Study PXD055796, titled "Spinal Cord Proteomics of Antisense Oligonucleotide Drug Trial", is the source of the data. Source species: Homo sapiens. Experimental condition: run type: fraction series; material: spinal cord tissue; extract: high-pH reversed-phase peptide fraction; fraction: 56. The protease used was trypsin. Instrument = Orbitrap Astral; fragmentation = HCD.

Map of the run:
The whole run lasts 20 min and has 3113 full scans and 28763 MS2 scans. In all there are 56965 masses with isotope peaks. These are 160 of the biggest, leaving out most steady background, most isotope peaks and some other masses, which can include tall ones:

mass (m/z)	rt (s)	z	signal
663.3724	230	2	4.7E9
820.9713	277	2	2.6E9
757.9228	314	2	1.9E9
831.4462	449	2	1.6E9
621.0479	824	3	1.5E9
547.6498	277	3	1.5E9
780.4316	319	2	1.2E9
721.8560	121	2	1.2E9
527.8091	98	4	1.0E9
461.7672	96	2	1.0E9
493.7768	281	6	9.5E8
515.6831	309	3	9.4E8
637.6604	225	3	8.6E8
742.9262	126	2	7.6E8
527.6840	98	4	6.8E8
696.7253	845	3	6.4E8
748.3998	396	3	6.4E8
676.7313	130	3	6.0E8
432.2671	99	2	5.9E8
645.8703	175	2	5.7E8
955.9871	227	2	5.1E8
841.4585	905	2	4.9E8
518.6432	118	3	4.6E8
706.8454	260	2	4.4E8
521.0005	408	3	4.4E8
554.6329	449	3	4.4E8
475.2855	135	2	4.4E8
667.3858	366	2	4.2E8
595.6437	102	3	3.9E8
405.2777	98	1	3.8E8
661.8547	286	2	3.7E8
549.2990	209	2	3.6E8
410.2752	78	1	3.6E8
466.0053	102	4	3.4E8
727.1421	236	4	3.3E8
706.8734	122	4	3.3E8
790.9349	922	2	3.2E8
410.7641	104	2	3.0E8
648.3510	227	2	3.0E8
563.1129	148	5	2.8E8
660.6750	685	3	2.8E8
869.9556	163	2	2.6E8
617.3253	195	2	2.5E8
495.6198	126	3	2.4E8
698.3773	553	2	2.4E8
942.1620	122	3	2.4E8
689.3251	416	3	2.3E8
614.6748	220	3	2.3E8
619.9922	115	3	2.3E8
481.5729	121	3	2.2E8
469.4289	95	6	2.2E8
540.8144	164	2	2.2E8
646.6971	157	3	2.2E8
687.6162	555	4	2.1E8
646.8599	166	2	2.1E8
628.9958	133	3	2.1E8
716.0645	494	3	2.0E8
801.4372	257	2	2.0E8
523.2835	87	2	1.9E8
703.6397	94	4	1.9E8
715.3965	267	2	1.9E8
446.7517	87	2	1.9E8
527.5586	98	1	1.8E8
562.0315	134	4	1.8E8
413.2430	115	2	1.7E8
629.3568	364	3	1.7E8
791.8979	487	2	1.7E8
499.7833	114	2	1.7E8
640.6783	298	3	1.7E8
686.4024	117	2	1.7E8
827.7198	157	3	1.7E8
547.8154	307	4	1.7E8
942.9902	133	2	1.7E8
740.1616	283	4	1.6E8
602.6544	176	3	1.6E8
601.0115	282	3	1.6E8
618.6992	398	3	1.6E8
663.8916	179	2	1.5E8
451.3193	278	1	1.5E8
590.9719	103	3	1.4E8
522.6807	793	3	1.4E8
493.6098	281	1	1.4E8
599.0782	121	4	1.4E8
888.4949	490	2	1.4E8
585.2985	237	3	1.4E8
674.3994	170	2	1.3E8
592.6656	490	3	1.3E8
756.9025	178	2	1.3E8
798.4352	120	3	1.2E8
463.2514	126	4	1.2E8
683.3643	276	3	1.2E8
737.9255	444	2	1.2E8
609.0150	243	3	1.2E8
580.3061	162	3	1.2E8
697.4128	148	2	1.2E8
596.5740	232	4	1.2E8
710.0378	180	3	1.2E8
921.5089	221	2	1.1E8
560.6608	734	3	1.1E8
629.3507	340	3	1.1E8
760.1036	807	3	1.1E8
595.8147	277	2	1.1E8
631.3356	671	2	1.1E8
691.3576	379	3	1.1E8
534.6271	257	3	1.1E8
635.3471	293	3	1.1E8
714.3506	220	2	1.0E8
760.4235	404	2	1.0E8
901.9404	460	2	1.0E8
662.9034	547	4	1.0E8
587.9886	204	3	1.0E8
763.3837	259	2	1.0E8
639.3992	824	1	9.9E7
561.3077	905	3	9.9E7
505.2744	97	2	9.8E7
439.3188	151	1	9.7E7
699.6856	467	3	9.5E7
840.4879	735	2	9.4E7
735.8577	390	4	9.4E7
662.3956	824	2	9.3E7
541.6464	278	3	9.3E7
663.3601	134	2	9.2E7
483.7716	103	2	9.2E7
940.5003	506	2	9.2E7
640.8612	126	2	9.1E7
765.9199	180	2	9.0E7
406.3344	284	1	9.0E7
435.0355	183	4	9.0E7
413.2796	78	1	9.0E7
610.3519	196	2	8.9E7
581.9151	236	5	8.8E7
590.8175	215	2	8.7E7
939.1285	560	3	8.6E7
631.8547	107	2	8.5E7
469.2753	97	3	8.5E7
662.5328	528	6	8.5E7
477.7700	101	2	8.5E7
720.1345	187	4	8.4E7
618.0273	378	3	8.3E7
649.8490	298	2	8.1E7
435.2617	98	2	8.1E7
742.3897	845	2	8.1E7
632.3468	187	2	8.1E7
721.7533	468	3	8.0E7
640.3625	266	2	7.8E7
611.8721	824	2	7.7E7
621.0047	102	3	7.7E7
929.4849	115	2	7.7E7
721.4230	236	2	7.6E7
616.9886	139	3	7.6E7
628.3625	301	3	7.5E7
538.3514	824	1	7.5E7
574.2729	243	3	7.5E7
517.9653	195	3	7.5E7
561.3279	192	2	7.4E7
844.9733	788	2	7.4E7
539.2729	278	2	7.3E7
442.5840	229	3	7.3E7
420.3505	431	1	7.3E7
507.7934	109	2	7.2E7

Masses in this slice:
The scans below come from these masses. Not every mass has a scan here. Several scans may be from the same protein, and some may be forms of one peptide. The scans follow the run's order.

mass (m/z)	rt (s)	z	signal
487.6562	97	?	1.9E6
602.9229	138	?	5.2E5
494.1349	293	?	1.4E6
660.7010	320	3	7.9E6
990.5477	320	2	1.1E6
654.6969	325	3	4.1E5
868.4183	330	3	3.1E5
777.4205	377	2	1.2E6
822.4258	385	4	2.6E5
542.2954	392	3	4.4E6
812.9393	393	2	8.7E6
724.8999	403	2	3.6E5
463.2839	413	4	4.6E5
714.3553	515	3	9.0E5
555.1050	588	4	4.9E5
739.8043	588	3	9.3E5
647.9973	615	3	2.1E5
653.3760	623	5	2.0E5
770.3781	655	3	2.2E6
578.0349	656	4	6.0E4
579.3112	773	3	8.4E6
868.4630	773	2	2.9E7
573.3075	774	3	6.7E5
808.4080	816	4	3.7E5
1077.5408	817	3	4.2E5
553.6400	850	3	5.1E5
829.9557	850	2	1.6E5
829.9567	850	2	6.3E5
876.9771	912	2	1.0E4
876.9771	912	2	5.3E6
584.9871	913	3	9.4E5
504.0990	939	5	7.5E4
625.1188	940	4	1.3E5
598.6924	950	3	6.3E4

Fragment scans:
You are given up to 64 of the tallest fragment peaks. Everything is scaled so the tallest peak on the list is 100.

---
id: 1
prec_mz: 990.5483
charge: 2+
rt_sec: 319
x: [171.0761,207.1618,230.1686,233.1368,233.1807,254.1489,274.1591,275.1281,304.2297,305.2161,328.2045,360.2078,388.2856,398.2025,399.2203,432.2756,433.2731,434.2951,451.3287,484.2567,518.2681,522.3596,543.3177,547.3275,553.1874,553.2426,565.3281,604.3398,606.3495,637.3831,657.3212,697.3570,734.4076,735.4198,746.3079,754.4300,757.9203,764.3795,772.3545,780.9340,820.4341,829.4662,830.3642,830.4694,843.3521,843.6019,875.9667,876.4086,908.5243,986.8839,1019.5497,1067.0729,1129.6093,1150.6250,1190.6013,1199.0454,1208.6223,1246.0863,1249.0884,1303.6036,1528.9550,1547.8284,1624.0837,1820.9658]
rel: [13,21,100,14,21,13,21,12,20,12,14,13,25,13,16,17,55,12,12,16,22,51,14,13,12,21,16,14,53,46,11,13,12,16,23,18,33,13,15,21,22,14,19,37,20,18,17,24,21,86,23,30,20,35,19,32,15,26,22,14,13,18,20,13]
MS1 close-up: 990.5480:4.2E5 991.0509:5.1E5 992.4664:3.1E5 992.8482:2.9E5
What each peak is:
ion	m/z
y2	522.3596
y3	637.3831
y8	1150.6250
y13	1547.8284
b1	433.2731
b6	830.4694
b9	1129.6093
y1-NH3	434.2951
y4-H2O	734.4076
y7-H2O	1019.5497
whole tag	305.2161
Shortlist: {"[+304.2071]-QGGSPVIEGVDDAK[+304.2071]": "high"}
Source protein: Unconventional myosin-Va (MYO5A, Q9Y4I1)

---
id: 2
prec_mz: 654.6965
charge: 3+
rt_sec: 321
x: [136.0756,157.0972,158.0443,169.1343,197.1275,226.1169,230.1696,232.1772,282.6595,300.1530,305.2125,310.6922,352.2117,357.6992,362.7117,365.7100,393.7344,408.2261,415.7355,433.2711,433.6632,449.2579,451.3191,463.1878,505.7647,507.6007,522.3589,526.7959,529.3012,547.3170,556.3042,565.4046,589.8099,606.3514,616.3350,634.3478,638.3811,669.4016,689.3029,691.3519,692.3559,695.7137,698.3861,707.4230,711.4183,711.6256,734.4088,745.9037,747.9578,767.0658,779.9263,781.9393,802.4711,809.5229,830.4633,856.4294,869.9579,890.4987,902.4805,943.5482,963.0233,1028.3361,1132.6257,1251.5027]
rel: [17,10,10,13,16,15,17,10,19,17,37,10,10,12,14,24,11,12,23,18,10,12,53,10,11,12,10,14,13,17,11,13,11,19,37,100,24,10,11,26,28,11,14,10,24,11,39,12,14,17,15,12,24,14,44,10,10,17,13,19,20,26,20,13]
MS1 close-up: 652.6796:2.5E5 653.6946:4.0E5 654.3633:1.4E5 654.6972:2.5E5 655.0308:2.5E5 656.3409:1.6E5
What each peak is:
ion	m/z
y1	451.3191
y2	522.3589
y4	734.4088
y6	890.4987
y8	1132.6257
y9^2	616.3350
b1	433.2711
b3	547.3170
b4	634.3478
b6	830.4633
b7	943.5482
y5-H2O^2	408.2261
b3-H2O	529.3012
a4	606.3514
a6	802.4711
internal IEG	300.1530
whole tag	305.2125
Shortlist: {"[+304.2071]-QGGSPVIEGVDD[-18.0106]AK[+304.2071]": "low", "[+304.2071]-QGGSPVIEGVD[-18.0106]DAK[+304.2071]": "low"}
Source protein: Unconventional myosin-Va (MYO5A, Q9Y4I1)

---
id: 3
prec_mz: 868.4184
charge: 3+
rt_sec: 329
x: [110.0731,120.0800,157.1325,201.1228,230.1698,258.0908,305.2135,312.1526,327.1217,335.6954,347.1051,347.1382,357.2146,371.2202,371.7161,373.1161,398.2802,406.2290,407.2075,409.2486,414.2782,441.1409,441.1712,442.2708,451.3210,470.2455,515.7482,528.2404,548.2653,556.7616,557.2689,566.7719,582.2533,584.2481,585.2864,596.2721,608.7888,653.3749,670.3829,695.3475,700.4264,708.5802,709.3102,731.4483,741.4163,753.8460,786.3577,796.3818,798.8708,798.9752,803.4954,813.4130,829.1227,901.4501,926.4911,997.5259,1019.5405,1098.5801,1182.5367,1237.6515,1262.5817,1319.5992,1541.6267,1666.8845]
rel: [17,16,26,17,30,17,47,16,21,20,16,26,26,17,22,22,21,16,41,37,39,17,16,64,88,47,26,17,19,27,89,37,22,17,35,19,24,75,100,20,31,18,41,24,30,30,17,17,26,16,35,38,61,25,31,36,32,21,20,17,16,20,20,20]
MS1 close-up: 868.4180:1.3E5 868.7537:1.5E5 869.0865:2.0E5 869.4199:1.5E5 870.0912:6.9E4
What each peak is:
ion	m/z
y1	451.3210
y3	653.3749
y4	813.4130
y4^2	407.2075
y5	926.4911
y6	997.5259
y7	1098.5801
b1	442.2708
b3	670.3829
b3^2	335.6954
b4	741.4163
b4^2	371.2202
b5	901.4501
b6^2	515.7482
b8	1262.5817
b9	1319.5992
y4-NH3	796.3818
b7-H2O^2	557.2689
b10-NH3^2	709.3102
a1	414.2782
internal ATAI	357.2146
immonium H	110.0731
whole tag	305.2135
Shortlist: {"[+304.2071]-HLDAC[+57.0215]ETMGN[+0.9840]ATAIC[+57.0215]SDK[+304.2071]": "high"}
Source protein: Plasma membrane calcium-transporting ATPase 4 (ATP2B4, P23634) (or a close relative)

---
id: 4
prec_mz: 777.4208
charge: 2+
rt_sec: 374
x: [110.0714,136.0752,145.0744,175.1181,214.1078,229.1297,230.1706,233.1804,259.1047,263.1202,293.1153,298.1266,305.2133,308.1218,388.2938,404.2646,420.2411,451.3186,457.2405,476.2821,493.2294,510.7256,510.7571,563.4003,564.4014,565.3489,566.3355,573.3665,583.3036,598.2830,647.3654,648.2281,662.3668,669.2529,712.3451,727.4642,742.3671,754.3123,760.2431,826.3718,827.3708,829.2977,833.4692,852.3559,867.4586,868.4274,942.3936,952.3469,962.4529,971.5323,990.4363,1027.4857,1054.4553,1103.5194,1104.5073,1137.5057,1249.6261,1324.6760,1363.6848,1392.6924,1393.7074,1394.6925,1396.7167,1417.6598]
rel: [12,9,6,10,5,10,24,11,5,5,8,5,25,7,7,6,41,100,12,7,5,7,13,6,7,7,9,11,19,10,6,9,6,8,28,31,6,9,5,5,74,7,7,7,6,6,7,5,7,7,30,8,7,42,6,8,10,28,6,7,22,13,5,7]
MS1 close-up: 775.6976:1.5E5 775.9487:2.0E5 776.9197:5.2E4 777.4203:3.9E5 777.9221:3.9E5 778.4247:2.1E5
What each peak is:
ion	m/z
y1	451.3186
y2	564.4014
y3	727.4642
y5	971.5323
b1	420.2411
b2	583.3036
b3	712.3451
b4	827.3708
b5	990.4363
b6	1103.5194
immonium Y	136.0752
whole tag	305.2133
Shortlist: {"[+304.2071]-DYEDYIK[+304.2071]": "very high"}
Source protein: Glycogen phosphorylase, muscle form (PYGM, P11217)

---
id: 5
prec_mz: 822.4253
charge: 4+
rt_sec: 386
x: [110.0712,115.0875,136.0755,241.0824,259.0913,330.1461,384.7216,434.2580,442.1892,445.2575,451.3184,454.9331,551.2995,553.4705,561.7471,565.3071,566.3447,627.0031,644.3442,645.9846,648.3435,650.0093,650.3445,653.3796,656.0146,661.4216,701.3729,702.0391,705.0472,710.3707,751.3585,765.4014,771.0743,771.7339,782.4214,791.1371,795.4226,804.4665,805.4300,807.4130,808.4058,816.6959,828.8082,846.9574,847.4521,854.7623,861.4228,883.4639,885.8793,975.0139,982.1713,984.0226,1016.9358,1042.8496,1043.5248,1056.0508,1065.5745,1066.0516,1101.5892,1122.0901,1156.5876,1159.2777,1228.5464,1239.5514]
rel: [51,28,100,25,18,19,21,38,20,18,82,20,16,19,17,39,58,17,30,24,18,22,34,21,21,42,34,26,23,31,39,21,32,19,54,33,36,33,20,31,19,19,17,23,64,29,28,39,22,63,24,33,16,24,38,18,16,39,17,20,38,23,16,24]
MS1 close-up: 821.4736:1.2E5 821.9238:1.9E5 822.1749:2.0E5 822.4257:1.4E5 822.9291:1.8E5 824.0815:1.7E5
What each peak is:
ion	m/z
y1	451.3184
y2	566.3447
y3	653.3796
y4	782.4214
y5	883.4639
y7	1156.5876
b9^2	846.9574
b11^3	627.0031
b12^3	656.0146
b13^3	710.3707
y4-NH3	765.4014
b12-NH3^2	975.0139
b13-H2O^2	1056.0508
immonium Y	136.0755
b9^2 iso1	847.4521
Shortlist: {"[+304.2071]-REPK[+304.2071]EEAEDVSSYLC[+57.0215]TESDK[+304.2071] selected as M+2": "high"}
Source protein: C-Jun-amino-terminal kinase-interacting protein 3 (MAPK8IP3, Q9UPT6)

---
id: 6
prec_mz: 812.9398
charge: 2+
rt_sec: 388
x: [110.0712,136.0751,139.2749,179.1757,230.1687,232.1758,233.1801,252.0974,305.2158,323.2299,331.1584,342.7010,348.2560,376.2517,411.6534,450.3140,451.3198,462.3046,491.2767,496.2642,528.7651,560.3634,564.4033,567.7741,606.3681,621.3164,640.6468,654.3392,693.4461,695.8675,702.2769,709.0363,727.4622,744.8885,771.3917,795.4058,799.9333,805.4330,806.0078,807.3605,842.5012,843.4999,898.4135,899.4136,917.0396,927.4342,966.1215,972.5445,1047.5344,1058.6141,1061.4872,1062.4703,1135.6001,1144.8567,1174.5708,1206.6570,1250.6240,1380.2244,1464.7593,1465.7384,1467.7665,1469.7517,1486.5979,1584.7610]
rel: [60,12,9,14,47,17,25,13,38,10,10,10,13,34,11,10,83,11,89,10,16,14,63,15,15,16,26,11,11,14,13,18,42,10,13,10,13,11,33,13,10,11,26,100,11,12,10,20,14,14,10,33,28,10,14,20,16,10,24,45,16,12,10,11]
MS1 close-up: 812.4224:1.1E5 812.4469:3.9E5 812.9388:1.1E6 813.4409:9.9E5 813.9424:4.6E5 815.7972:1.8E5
Against scan 4, this peptide measures about 71.04 Da heavier. The peaks in common include scan 4's y1, y2 and y3. Shifted by that mass: scan 4's b1 to 491.2767 (b2 here), b2 to 654.3392 (b3 here), b4 to 898.4135 (b5 here), b5 to 1061.4872 (b6 here), b6 to 1174.5708 (b7 here).
What each peak is:
ion	m/z
y1	451.3198
y2	564.4033
y3	727.4622
y4	842.5012
b1	376.2517
b2	491.2767
b3	654.3392
b5	898.4135
b6	1061.4872
b7	1174.5708
a1	348.2560
immonium Y	136.0751
whole tag	305.2158
Shortlist: {"[+304.2071]-ADYEDYIK[+304.2071]": "very high"}
Source protein: Glycogen phosphorylase, muscle form (PYGM, P11217)

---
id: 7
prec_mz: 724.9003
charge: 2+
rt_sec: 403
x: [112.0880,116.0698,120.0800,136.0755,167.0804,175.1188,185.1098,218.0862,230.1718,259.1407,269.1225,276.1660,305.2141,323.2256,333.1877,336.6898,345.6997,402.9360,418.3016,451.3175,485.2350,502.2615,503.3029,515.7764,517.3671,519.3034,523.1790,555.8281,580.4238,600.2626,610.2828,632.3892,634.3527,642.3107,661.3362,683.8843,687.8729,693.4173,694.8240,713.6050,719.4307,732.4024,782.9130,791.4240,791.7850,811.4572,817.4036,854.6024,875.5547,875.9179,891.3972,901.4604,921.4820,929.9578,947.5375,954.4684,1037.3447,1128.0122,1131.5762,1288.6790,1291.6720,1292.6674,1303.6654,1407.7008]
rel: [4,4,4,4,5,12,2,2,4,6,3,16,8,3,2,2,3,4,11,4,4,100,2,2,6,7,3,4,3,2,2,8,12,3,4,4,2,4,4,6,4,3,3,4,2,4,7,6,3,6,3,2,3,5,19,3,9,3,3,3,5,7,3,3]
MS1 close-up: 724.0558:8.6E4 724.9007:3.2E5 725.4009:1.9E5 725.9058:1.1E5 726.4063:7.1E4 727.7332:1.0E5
What each peak is:
ion	m/z
y1	175.1188
y2	276.1660
y4	502.2615
y7	817.4036
b1	418.3016
b2	517.3671
b3	632.3892
b4	719.4307
b6	947.5375
y2-NH3	259.1407
y4-NH3	485.2350
y5-NH3	600.2626
immonium R-NH3	112.0880
whole tag	305.2141
Shortlist: {"[+304.2071]-LVDSLDPETR": "very high"}
Source protein: Mitochondrial intermediate peptidase (MIPEP, Q99797)

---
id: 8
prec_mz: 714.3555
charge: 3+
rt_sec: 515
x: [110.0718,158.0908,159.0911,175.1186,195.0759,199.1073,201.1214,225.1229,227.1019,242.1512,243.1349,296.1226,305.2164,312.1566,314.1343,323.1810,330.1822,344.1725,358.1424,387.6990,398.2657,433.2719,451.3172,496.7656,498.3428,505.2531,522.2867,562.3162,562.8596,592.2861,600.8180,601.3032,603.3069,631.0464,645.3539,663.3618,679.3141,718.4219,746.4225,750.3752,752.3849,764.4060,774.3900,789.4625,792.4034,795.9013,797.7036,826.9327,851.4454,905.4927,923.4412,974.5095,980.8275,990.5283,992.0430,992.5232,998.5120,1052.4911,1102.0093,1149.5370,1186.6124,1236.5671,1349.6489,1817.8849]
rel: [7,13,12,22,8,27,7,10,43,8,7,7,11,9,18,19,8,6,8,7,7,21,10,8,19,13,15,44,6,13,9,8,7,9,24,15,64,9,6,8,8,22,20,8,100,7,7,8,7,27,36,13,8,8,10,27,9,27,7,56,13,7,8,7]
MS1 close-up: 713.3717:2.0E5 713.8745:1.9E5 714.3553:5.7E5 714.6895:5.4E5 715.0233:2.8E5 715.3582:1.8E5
What each peak is:
ion	m/z
y1	175.1186
y4	505.2531
y5	592.2861
y6	679.3141
y8	923.4412
y9	1052.4911
y10	1149.5370
y11	1236.5671
b1	433.2719
b2	562.3162
b3	663.3618
b4	792.4034
b5	905.4927
b6	992.5232
b9	1349.6489
y1-NH3	158.0908
y2-NH3	344.1725
y7-H2O^2	387.6990
b3-H2O	645.3539
b4-H2O	774.3900
b6-H2O	974.5095
internal PE-CO	199.1073
internal LS	201.1214
internal EL-H2O	225.1229
internal PE	227.1019
internal EL	243.1349
internal SPE-H2O	296.1226
internal SPE	314.1343
internal PEM	358.1424
immonium W	159.0911
whole tag	305.2164
Shortlist: {"[+304.2071]-QETELSPEMISSGSWR": "very high"}
Source protein: Phenylalanine--tRNA ligase alpha subunit (FARSA, Q9Y285)

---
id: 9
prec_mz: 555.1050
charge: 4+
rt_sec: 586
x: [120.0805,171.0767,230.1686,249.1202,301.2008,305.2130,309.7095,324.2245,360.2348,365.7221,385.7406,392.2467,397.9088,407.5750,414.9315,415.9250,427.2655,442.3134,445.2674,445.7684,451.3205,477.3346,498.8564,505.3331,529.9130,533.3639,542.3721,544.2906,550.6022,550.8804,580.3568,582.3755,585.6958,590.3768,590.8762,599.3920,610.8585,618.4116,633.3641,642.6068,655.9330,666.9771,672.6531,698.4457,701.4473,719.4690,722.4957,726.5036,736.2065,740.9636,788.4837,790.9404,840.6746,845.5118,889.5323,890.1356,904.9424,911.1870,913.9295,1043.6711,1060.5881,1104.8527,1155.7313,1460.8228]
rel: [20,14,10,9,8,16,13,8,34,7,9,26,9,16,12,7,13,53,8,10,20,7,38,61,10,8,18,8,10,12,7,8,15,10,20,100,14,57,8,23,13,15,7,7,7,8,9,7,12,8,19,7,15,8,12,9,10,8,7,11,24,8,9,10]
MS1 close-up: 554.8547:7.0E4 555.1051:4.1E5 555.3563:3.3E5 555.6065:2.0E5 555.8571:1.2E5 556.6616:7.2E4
What each peak is:
ion	m/z
y1	451.3205
y2^2	442.3134
y3^2	498.8564
y4^2	542.3721
y5^2	599.3920
y6^2	655.9330
b1	392.2467
b2	505.3331
b3	618.4116
b4	719.4690
y4-H2O^2	533.3639
y5-NH3^2	590.8762
y8-H2O^2	740.9636
b4-H2O	701.4473
b5-H2O	788.4837
b6-H2O	889.5323
a2	477.3346
precursor-H2O^4	550.6022
whole tag	305.2130
Shortlist: {"[+304.2071]-SLLTSTINSIK[+304.2071]K[+304.2071]": "very high"}
Source protein: Unconventional myosin-Va (MYO5A, Q9Y4I1)

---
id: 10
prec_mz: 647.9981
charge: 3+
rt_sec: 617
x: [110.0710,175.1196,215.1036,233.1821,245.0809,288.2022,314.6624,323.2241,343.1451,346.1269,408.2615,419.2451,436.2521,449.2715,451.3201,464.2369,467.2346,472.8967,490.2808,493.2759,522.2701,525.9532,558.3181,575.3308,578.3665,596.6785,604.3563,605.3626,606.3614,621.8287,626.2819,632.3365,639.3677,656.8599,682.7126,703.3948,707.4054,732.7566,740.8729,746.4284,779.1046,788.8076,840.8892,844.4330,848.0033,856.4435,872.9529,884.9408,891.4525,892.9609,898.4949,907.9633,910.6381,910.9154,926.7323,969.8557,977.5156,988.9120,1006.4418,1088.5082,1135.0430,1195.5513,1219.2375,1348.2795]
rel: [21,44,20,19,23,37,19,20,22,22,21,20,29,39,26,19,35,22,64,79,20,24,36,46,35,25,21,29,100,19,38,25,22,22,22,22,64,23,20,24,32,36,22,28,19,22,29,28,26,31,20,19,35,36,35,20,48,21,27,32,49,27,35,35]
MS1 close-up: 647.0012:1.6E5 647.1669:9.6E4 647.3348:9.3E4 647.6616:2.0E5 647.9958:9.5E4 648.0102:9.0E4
What each peak is:
ion	m/z
y1	175.1196
y2	288.2022
y3	419.2451
y4	490.2808
b1	436.2521
b2	493.2759
b3	606.3614
b4	707.4054
b8	1195.5513
a1	408.2615
a3	578.3665
internal TED	346.1269
Shortlist: {"[+304.2071]-MGLTEDEDVRAMLR selected as M+2": "high"}
Source protein: 1-phosphatidylinositol 4,5-bisphosphate phosphodiesterase delta-3 (PLCD3, Q8N3E9)

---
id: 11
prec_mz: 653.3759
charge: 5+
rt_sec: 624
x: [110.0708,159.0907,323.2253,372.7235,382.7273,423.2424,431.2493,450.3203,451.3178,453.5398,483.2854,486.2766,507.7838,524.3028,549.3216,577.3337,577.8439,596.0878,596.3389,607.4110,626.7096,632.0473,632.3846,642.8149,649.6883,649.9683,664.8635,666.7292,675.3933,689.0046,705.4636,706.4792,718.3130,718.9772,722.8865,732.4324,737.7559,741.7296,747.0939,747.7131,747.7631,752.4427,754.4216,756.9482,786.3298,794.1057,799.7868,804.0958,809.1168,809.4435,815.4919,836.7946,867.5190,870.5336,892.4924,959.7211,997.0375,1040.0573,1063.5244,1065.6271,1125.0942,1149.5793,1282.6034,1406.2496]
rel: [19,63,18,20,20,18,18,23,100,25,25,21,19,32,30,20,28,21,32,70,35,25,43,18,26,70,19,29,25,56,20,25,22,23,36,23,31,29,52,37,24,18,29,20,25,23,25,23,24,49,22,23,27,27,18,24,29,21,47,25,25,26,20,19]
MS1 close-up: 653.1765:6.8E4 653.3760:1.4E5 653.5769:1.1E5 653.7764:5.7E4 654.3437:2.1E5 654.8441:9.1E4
What each peak is: -
Shortlist: none found

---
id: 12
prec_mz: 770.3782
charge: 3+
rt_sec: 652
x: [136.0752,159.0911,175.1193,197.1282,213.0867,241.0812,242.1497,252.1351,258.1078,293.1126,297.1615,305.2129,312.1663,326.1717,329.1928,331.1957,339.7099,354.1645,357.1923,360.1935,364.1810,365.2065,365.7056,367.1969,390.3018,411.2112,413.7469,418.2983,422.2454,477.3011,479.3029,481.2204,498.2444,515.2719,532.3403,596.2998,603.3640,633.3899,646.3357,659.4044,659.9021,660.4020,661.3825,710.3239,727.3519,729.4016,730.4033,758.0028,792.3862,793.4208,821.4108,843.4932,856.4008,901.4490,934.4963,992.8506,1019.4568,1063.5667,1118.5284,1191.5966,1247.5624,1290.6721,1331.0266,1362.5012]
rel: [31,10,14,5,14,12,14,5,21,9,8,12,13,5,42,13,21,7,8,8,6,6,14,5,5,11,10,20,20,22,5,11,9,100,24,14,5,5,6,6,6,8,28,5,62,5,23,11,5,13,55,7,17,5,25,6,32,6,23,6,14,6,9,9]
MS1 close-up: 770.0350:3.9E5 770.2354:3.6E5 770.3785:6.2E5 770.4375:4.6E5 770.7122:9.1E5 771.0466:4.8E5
What each peak is:
ion	m/z
y1	175.1193
y3	329.1928
y4	515.2719
y6	727.3519
y6^2	364.1810
y7	856.4008
y8	1019.4568
y9	1118.5284
y10	1247.5624
b1	418.2983
b2	532.3403
b3	661.3825
b4	821.4108
b5	934.4963
b7	1191.5966
b8	1290.6721
y3-NH3	312.1663
y4-NH3	498.2444
y6-NH3	710.3239
a1	390.3018
a3	633.3899
a4	793.4208
internal PD	213.0867
internal LQ	242.1497
internal QE	258.1078
internal YE	293.1126
immonium Y	136.0752
immonium W	159.0911
whole tag	305.2129
Shortlist: {"[+304.2071]-LNEC[+57.0215]LQEVYEPDWPGR": "very high"}
Source protein: Myc box-dependent-interacting protein 1 (BIN1, O00499)

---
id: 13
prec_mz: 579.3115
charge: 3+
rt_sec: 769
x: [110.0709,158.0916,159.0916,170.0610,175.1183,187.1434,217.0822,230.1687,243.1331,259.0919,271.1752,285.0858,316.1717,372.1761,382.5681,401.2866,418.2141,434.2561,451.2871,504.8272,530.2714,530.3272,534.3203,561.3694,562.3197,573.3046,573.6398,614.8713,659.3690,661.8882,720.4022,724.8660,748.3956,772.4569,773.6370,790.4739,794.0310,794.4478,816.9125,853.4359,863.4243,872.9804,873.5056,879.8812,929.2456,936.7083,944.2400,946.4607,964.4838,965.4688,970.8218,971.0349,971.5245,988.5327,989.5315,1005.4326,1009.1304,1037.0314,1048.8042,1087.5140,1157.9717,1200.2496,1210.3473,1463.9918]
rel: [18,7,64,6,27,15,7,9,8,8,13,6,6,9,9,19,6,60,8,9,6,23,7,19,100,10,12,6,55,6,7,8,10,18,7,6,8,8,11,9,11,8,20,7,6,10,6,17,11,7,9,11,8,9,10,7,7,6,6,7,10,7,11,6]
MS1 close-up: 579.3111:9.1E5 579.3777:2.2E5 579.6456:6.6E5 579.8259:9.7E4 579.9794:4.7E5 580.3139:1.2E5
What each peak is:
ion	m/z
y1	175.1183
y3	401.2866
y4	530.3272
y5	659.3690
y6	772.4569
y7	873.5056
y8	988.5327
b1	434.2561
b2	562.3197
b3	748.3956
b4	863.4243
b5	964.4838
y1-NH3	158.0916
y2-NH3	271.1752
b5-H2O	946.4607
a2	534.3203
a3	720.4022
precursor-H2O^3	573.3046
precursor-NH3^3	573.6398
internal DT	217.0822
internal IE	243.1331
internal EE	259.0919
internal IEE	372.1761
immonium W	159.0916
y8 iso1	989.5315
Shortlist: {"[+304.2071]-EQWDTIEELIR": "very high"}
Source protein: 2,4-dienoyl-CoA reductase [(3E)-enoyl-CoA-producing], mitochondrial (DECR1, Q16698)

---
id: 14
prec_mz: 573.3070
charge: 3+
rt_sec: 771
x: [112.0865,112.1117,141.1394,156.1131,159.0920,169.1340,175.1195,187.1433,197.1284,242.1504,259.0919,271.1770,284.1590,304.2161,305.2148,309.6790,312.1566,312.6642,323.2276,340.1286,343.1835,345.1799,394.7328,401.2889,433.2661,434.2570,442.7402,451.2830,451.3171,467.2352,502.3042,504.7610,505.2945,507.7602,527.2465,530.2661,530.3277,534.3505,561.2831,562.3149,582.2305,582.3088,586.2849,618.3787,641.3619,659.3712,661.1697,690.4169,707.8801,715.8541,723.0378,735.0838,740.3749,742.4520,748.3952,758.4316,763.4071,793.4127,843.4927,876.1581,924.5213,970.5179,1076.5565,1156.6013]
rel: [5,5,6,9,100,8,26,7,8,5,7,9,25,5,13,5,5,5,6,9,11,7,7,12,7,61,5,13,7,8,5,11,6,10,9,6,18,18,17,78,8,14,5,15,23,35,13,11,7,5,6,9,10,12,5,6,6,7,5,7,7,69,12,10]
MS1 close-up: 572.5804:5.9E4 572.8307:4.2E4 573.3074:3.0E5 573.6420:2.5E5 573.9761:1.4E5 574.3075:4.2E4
Relative to scan 13, the neutral mass is about 18.01 Da lighter. Shared peaks include scan 13's b1, b2, b3, y1, y3, y4 and y5. Moved by the same mass: scan 13's y8 to 970.5179.
What each peak is:
ion	m/z
y1	175.1195
y3	401.2889
y4	530.3277
y5	659.3712
y8	970.5179
y9	1156.6013
b1	434.2570
b2	562.3149
b3	748.3952
y2-NH3	271.1770
y5-H2O	641.3619
internal T[-18.0106]I-CO	169.1340
internal T[-18.0106]I	197.1284
internal EE	259.0919
internal DT[-18.0106]I	312.1566
immonium R-NH3	112.0865
immonium W	159.0920
whole tag	305.2148
Shortlist: {"[+304.2071]-EQWDT[-18.0106]IEELIR": "low", "[+304.2071]-EQWD[-18.0106]TIEELIR": "very low"}
Source protein: 2,4-dienoyl-CoA reductase [(3E)-enoyl-CoA-producing], mitochondrial (DECR1, Q16698)

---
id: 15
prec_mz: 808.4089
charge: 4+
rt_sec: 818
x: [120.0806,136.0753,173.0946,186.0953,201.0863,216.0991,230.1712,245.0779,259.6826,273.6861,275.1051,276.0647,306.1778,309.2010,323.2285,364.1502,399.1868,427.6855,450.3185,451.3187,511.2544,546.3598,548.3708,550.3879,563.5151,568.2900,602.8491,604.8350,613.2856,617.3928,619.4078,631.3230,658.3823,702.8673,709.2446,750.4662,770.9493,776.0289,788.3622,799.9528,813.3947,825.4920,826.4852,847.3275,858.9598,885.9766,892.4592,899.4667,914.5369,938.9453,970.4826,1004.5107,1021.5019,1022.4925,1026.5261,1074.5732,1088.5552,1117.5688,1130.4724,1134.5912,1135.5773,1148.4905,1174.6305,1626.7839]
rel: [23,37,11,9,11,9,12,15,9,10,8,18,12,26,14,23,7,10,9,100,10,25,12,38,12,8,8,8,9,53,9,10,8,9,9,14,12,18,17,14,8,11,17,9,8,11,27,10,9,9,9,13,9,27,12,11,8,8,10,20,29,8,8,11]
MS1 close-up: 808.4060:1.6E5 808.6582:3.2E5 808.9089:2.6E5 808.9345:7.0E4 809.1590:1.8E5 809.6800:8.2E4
What each peak is:
ion	m/z
y1	451.3187
y2	550.3879
y4	750.4662
b2	546.3598
b3	617.3928
b5	892.4592
b6	1021.5019
b7	1134.5912
b7-NH3	1117.5688
internal YEA	364.1502
immonium F	120.0806
immonium Y	136.0753
Shortlist: {"[+304.2071]-QIAC[+57.0215]DELFTNEAEEYSLYEAVK[+304.2071]": "high"}
Source protein: Ubiquitin thioesterase otulin (OTULIN, Q96BN8)

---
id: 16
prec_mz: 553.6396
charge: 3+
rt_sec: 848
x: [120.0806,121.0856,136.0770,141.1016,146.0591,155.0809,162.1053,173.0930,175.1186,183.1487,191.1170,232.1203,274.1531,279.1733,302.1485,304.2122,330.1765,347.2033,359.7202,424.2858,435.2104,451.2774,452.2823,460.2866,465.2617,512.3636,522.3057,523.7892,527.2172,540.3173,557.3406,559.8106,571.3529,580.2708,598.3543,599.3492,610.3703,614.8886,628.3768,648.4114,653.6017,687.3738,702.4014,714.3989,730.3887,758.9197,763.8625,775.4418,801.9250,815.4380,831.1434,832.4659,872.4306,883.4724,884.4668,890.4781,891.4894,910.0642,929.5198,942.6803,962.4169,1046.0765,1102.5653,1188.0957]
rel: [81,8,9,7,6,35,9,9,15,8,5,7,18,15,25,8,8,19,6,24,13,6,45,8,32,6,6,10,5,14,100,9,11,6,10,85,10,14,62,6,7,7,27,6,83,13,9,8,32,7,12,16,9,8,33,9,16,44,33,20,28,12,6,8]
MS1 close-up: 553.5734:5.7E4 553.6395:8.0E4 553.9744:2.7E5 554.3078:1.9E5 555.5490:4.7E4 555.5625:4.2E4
What each peak is:
ion	m/z
y1	175.1186
y3	347.2033
y4	460.2866
y5	557.3406
y5^2	279.1733
y6	628.3768
y7	775.4418
y8	832.4659
y9	929.5198
y9^2	465.2617
b1	452.2823
b2	599.3492
b3	730.3887
b5	884.4668
b7	1102.5653
y3-NH3	330.1765
y5-NH3	540.3173
y6-H2O	610.3703
y8-NH3	815.4380
a1	424.2858
a2	571.3529
a3	702.4014
internal PG	155.0809
internal TA	173.0930
internal PGF	302.1485
immonium F	120.0806
immonium F iso1	121.0856
Shortlist: {"[+304.2071]-FFMPGFAPLTAR": "very high"}
Source protein: Tubulin beta-3 chain (TUBB3, Q13509)

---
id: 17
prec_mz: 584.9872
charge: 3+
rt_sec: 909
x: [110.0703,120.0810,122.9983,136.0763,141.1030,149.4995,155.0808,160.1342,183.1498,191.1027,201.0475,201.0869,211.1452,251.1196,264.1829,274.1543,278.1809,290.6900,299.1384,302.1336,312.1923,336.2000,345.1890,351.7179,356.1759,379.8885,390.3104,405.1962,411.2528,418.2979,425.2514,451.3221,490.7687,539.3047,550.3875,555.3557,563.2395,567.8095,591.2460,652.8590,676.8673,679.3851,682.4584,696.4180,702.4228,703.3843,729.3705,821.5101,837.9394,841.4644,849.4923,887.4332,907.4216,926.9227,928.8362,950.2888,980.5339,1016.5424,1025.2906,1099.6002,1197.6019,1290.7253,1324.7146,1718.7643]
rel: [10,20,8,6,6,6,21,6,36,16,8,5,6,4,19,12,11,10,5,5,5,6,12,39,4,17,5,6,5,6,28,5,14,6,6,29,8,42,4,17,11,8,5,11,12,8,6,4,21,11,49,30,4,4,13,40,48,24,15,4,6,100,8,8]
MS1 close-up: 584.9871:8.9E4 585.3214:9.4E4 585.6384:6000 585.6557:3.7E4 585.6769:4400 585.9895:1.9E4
What each peak is:
ion	m/z
y2	191.1027
b1	418.2979
b2	555.3557
b2^2	278.1809
b3	702.4228
b3^2	351.7179
b4	849.4923
b4^2	425.2514
b5	980.5339
b5^2	490.7687
b6^2	539.3047
b7^2	567.8095
b9^2	676.8673
a1	390.3104
internal PLT	312.1923
internal HFFM	563.2395
immonium H	110.0703
immonium F	120.0810
Shortlist: {"[+304.2071]-LHFFMPGFAPLTA": "very high"}
Source protein: Tubulin beta-3 chain (TUBB3, Q13509) (or a close relative)

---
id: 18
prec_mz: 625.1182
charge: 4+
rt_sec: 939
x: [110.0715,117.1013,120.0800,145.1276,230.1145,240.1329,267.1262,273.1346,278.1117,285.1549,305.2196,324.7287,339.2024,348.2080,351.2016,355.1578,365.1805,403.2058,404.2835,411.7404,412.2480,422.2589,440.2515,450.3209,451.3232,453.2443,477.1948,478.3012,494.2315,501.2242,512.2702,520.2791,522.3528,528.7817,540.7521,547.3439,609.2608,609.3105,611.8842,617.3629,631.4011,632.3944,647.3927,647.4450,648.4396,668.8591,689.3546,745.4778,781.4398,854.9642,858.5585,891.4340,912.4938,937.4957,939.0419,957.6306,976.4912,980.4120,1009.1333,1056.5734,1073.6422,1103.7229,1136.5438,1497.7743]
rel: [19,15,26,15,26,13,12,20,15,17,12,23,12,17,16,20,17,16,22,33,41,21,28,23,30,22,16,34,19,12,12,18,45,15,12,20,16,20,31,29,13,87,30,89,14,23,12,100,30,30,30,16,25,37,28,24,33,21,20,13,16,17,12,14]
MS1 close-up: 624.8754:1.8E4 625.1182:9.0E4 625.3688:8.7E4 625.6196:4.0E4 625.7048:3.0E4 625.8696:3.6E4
What each peak is:
ion	m/z
y1	451.3232
y7	1056.5734
y7^2	528.7817
b1	404.2835
b3	632.3944
b4	745.4778
b5	858.5585
b6	957.6306
y7-NH3^2	520.2791
internal NGI	285.1549
Shortlist: {"[+304.2071]-VLDLIVNGISINSAYT[-18.0106]SK[+304.2071]": "very low", "[+304.2071]-VLDLIVNGISINSAYTS[-18.0106]K[+304.2071]": "very low", "[+304.2071]-VLDLIVNGISINS[-18.0106]AYTSK[+304.2071]": "very low"}
Source protein: Plasma membrane calcium-transporting ATPase 4 (ATP2B4, P23634), if the peptide is right

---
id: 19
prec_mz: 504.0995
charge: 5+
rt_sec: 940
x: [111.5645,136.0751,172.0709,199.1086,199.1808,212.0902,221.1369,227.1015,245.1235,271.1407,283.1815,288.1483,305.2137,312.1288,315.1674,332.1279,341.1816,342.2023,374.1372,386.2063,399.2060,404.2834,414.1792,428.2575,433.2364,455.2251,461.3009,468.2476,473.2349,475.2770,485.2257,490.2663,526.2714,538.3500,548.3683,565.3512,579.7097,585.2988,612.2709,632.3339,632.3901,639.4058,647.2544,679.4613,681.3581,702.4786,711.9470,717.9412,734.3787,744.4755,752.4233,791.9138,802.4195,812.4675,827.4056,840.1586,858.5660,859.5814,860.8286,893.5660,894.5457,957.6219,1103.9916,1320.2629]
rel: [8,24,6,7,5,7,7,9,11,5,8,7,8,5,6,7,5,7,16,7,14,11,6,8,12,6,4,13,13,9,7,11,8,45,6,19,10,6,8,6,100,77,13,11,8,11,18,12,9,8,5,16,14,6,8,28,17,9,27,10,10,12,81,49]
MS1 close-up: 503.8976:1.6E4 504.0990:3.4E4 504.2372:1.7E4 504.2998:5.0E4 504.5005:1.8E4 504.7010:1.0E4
What each peak is:
ion	m/z
y2	538.3500
y3	639.4058
b1	404.2834
b3	632.3901
b5	858.5660
b6	957.6219
internal VNG	271.1407
internal SIN	315.1674
internal LDL	342.2023
internal INSA	386.2063
immonium Y	136.0751
whole tag	305.2137
Shortlist: {"[+304.2071]-VLDLIVNGISINSAYTSK[+304.2071] selected as M+1": "moderate"}
Source protein: Plasma membrane calcium-transporting ATPase 4 (ATP2B4, P23634), if the peptide is right

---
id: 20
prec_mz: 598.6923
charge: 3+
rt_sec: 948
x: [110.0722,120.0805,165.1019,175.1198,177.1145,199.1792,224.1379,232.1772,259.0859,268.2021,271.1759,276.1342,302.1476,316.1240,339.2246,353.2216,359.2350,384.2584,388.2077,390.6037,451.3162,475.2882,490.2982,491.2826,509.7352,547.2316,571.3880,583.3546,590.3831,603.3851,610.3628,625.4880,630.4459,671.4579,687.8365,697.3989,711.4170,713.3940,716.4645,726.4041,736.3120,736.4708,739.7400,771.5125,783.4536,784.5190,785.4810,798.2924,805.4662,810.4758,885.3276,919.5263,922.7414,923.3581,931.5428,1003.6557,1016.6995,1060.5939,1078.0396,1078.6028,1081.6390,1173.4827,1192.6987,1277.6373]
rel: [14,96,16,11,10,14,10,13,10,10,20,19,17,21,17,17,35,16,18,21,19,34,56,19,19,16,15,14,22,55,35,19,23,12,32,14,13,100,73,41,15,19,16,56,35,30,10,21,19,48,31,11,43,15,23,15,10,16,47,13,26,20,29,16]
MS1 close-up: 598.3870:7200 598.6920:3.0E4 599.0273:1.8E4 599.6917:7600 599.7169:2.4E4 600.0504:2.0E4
What each peak is:
ion	m/z
y1	175.1198
y5	571.3880
y7	771.5125
y8	931.5428
y9	1078.6028
b3	490.2982
b4	603.3851
b5	716.4645
y2-NH3	271.1759
y3-NH3	384.2584
y9-H2O	1060.5939
immonium F	120.0805
Shortlist: {"[+304.2071]-GGALLFC[+57.0215]TVGILLR": "very high"}
Source protein: ATP-dependent RNA helicase DHX30 (DHX30, Q7L2E3)

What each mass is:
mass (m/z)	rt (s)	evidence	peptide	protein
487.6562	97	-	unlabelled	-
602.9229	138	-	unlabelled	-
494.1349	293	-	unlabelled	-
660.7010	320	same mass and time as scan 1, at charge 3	[+304.2071]-QGGSPVIEGVDDAK[+304.2071]	MYO5A
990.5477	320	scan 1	[+304.2071]-QGGSPVIEGVDDAK[+304.2071]	MYO5A
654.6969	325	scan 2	[+304.2071]-QGGSPVIEGVDD[-18.0106]AK[+304.2071] (site uncertain)	MYO5A
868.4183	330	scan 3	[+304.2071]-HLDAC[+57.0215]ETMGN[+0.9840]ATAIC[+57.0215]SDK[+304.2071]	ATP2B4 (or a close relative)
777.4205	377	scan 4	[+304.2071]-DYEDYIK[+304.2071]	PYGM
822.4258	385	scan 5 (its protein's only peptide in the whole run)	[+304.2071]-REPK[+304.2071]EEAEDVSSYLC[+57.0215]TESDK[+304.2071] selected as M+2	MAPK8IP3 (rests on one peptide)
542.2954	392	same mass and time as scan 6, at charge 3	[+304.2071]-ADYEDYIK[+304.2071]	PYGM
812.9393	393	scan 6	[+304.2071]-ADYEDYIK[+304.2071]	PYGM
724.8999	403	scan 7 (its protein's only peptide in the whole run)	[+304.2071]-LVDSLDPETR	MIPEP (rests on one peptide)
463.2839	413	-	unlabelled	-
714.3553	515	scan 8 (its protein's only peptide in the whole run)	[+304.2071]-QETELSPEMISSGSWR	FARSA (rests on one peptide)
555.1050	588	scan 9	[+304.2071]-SLLTSTINSIK[+304.2071]K[+304.2071]	MYO5A
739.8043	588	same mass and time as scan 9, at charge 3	[+304.2071]-SLLTSTINSIK[+304.2071]K[+304.2071]	MYO5A
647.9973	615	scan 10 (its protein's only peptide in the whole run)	[+304.2071]-MGLTEDEDVRAMLR selected as M+2	PLCD3 (rests on one peptide)
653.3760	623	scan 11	unlabelled	-
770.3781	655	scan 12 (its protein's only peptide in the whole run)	[+304.2071]-LNEC[+57.0215]LQEVYEPDWPGR	BIN1 (rests on one peptide)
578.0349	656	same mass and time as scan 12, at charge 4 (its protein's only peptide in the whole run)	[+304.2071]-LNEC[+57.0215]LQEVYEPDWPGR	BIN1 (rests on one peptide)
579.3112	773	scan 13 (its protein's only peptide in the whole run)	[+304.2071]-EQWDTIEELIR	DECR1 (rests on one peptide)
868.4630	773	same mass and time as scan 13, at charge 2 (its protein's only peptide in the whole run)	[+304.2071]-EQWDTIEELIR	DECR1 (rests on one peptide)
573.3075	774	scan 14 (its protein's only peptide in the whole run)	[+304.2071]-EQWDT[-18.0106]IEELIR (site uncertain)	DECR1 (rests on one peptide)
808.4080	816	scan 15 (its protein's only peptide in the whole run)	[+304.2071]-QIAC[+57.0215]DELFTNEAEEYSLYEAVK[+304.2071]	OTULIN (rests on one peptide)
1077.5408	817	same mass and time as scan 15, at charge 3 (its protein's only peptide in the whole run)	[+304.2071]-QIAC[+57.0215]DELFTNEAEEYSLYEAVK[+304.2071]	OTULIN (rests on one peptide)
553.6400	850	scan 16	[+304.2071]-FFMPGFAPLTAR	TUBB3
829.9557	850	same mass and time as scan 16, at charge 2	[+304.2071]-FFMPGFAPLTAR	TUBB3
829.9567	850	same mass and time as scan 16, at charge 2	[+304.2071]-FFMPGFAPLTAR	TUBB3
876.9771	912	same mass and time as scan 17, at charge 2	[+304.2071]-LHFFMPGFAPLTA	TUBB3 (or a close relative)
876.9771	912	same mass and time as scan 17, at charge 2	[+304.2071]-LHFFMPGFAPLTA	TUBB3 (or a close relative)
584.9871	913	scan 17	[+304.2071]-LHFFMPGFAPLTA	TUBB3 (or a close relative)
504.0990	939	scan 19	[+304.2071]-VLDLIVNGISINSAYTSK[+304.2071] selected as M+1 (uncertain)	ATP2B4, if the peptide is right
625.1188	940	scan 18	[+304.2071]-VLDLIVNGISINSAYT[-18.0106]SK[+304.2071] (only a guess)	ATP2B4, if the peptide is right
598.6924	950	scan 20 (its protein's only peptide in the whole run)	[+304.2071]-GGALLFC[+57.0215]TVGILLR	DHX30 (rests on one peptide)

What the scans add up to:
- Scans 1, 2 and 9: 2 peptides of Unconventional myosin-Va (MYO5A, Q9Y4I1). These scans cover residues 290-303 and 1531-1542 of its 1855 residues.
- Scans 4 and 6: 2 peptides of Glycogen phosphorylase, muscle form (PYGM, P11217). These scans cover residues 776-783 of its 842 residues.
- Scans 16 and 17: 2 peptides of Tubulin beta-3 chain (TUBB3, Q13509). These scans cover residues 263-276 of its 450 residues. 1 of the peptides could also come from a close relative.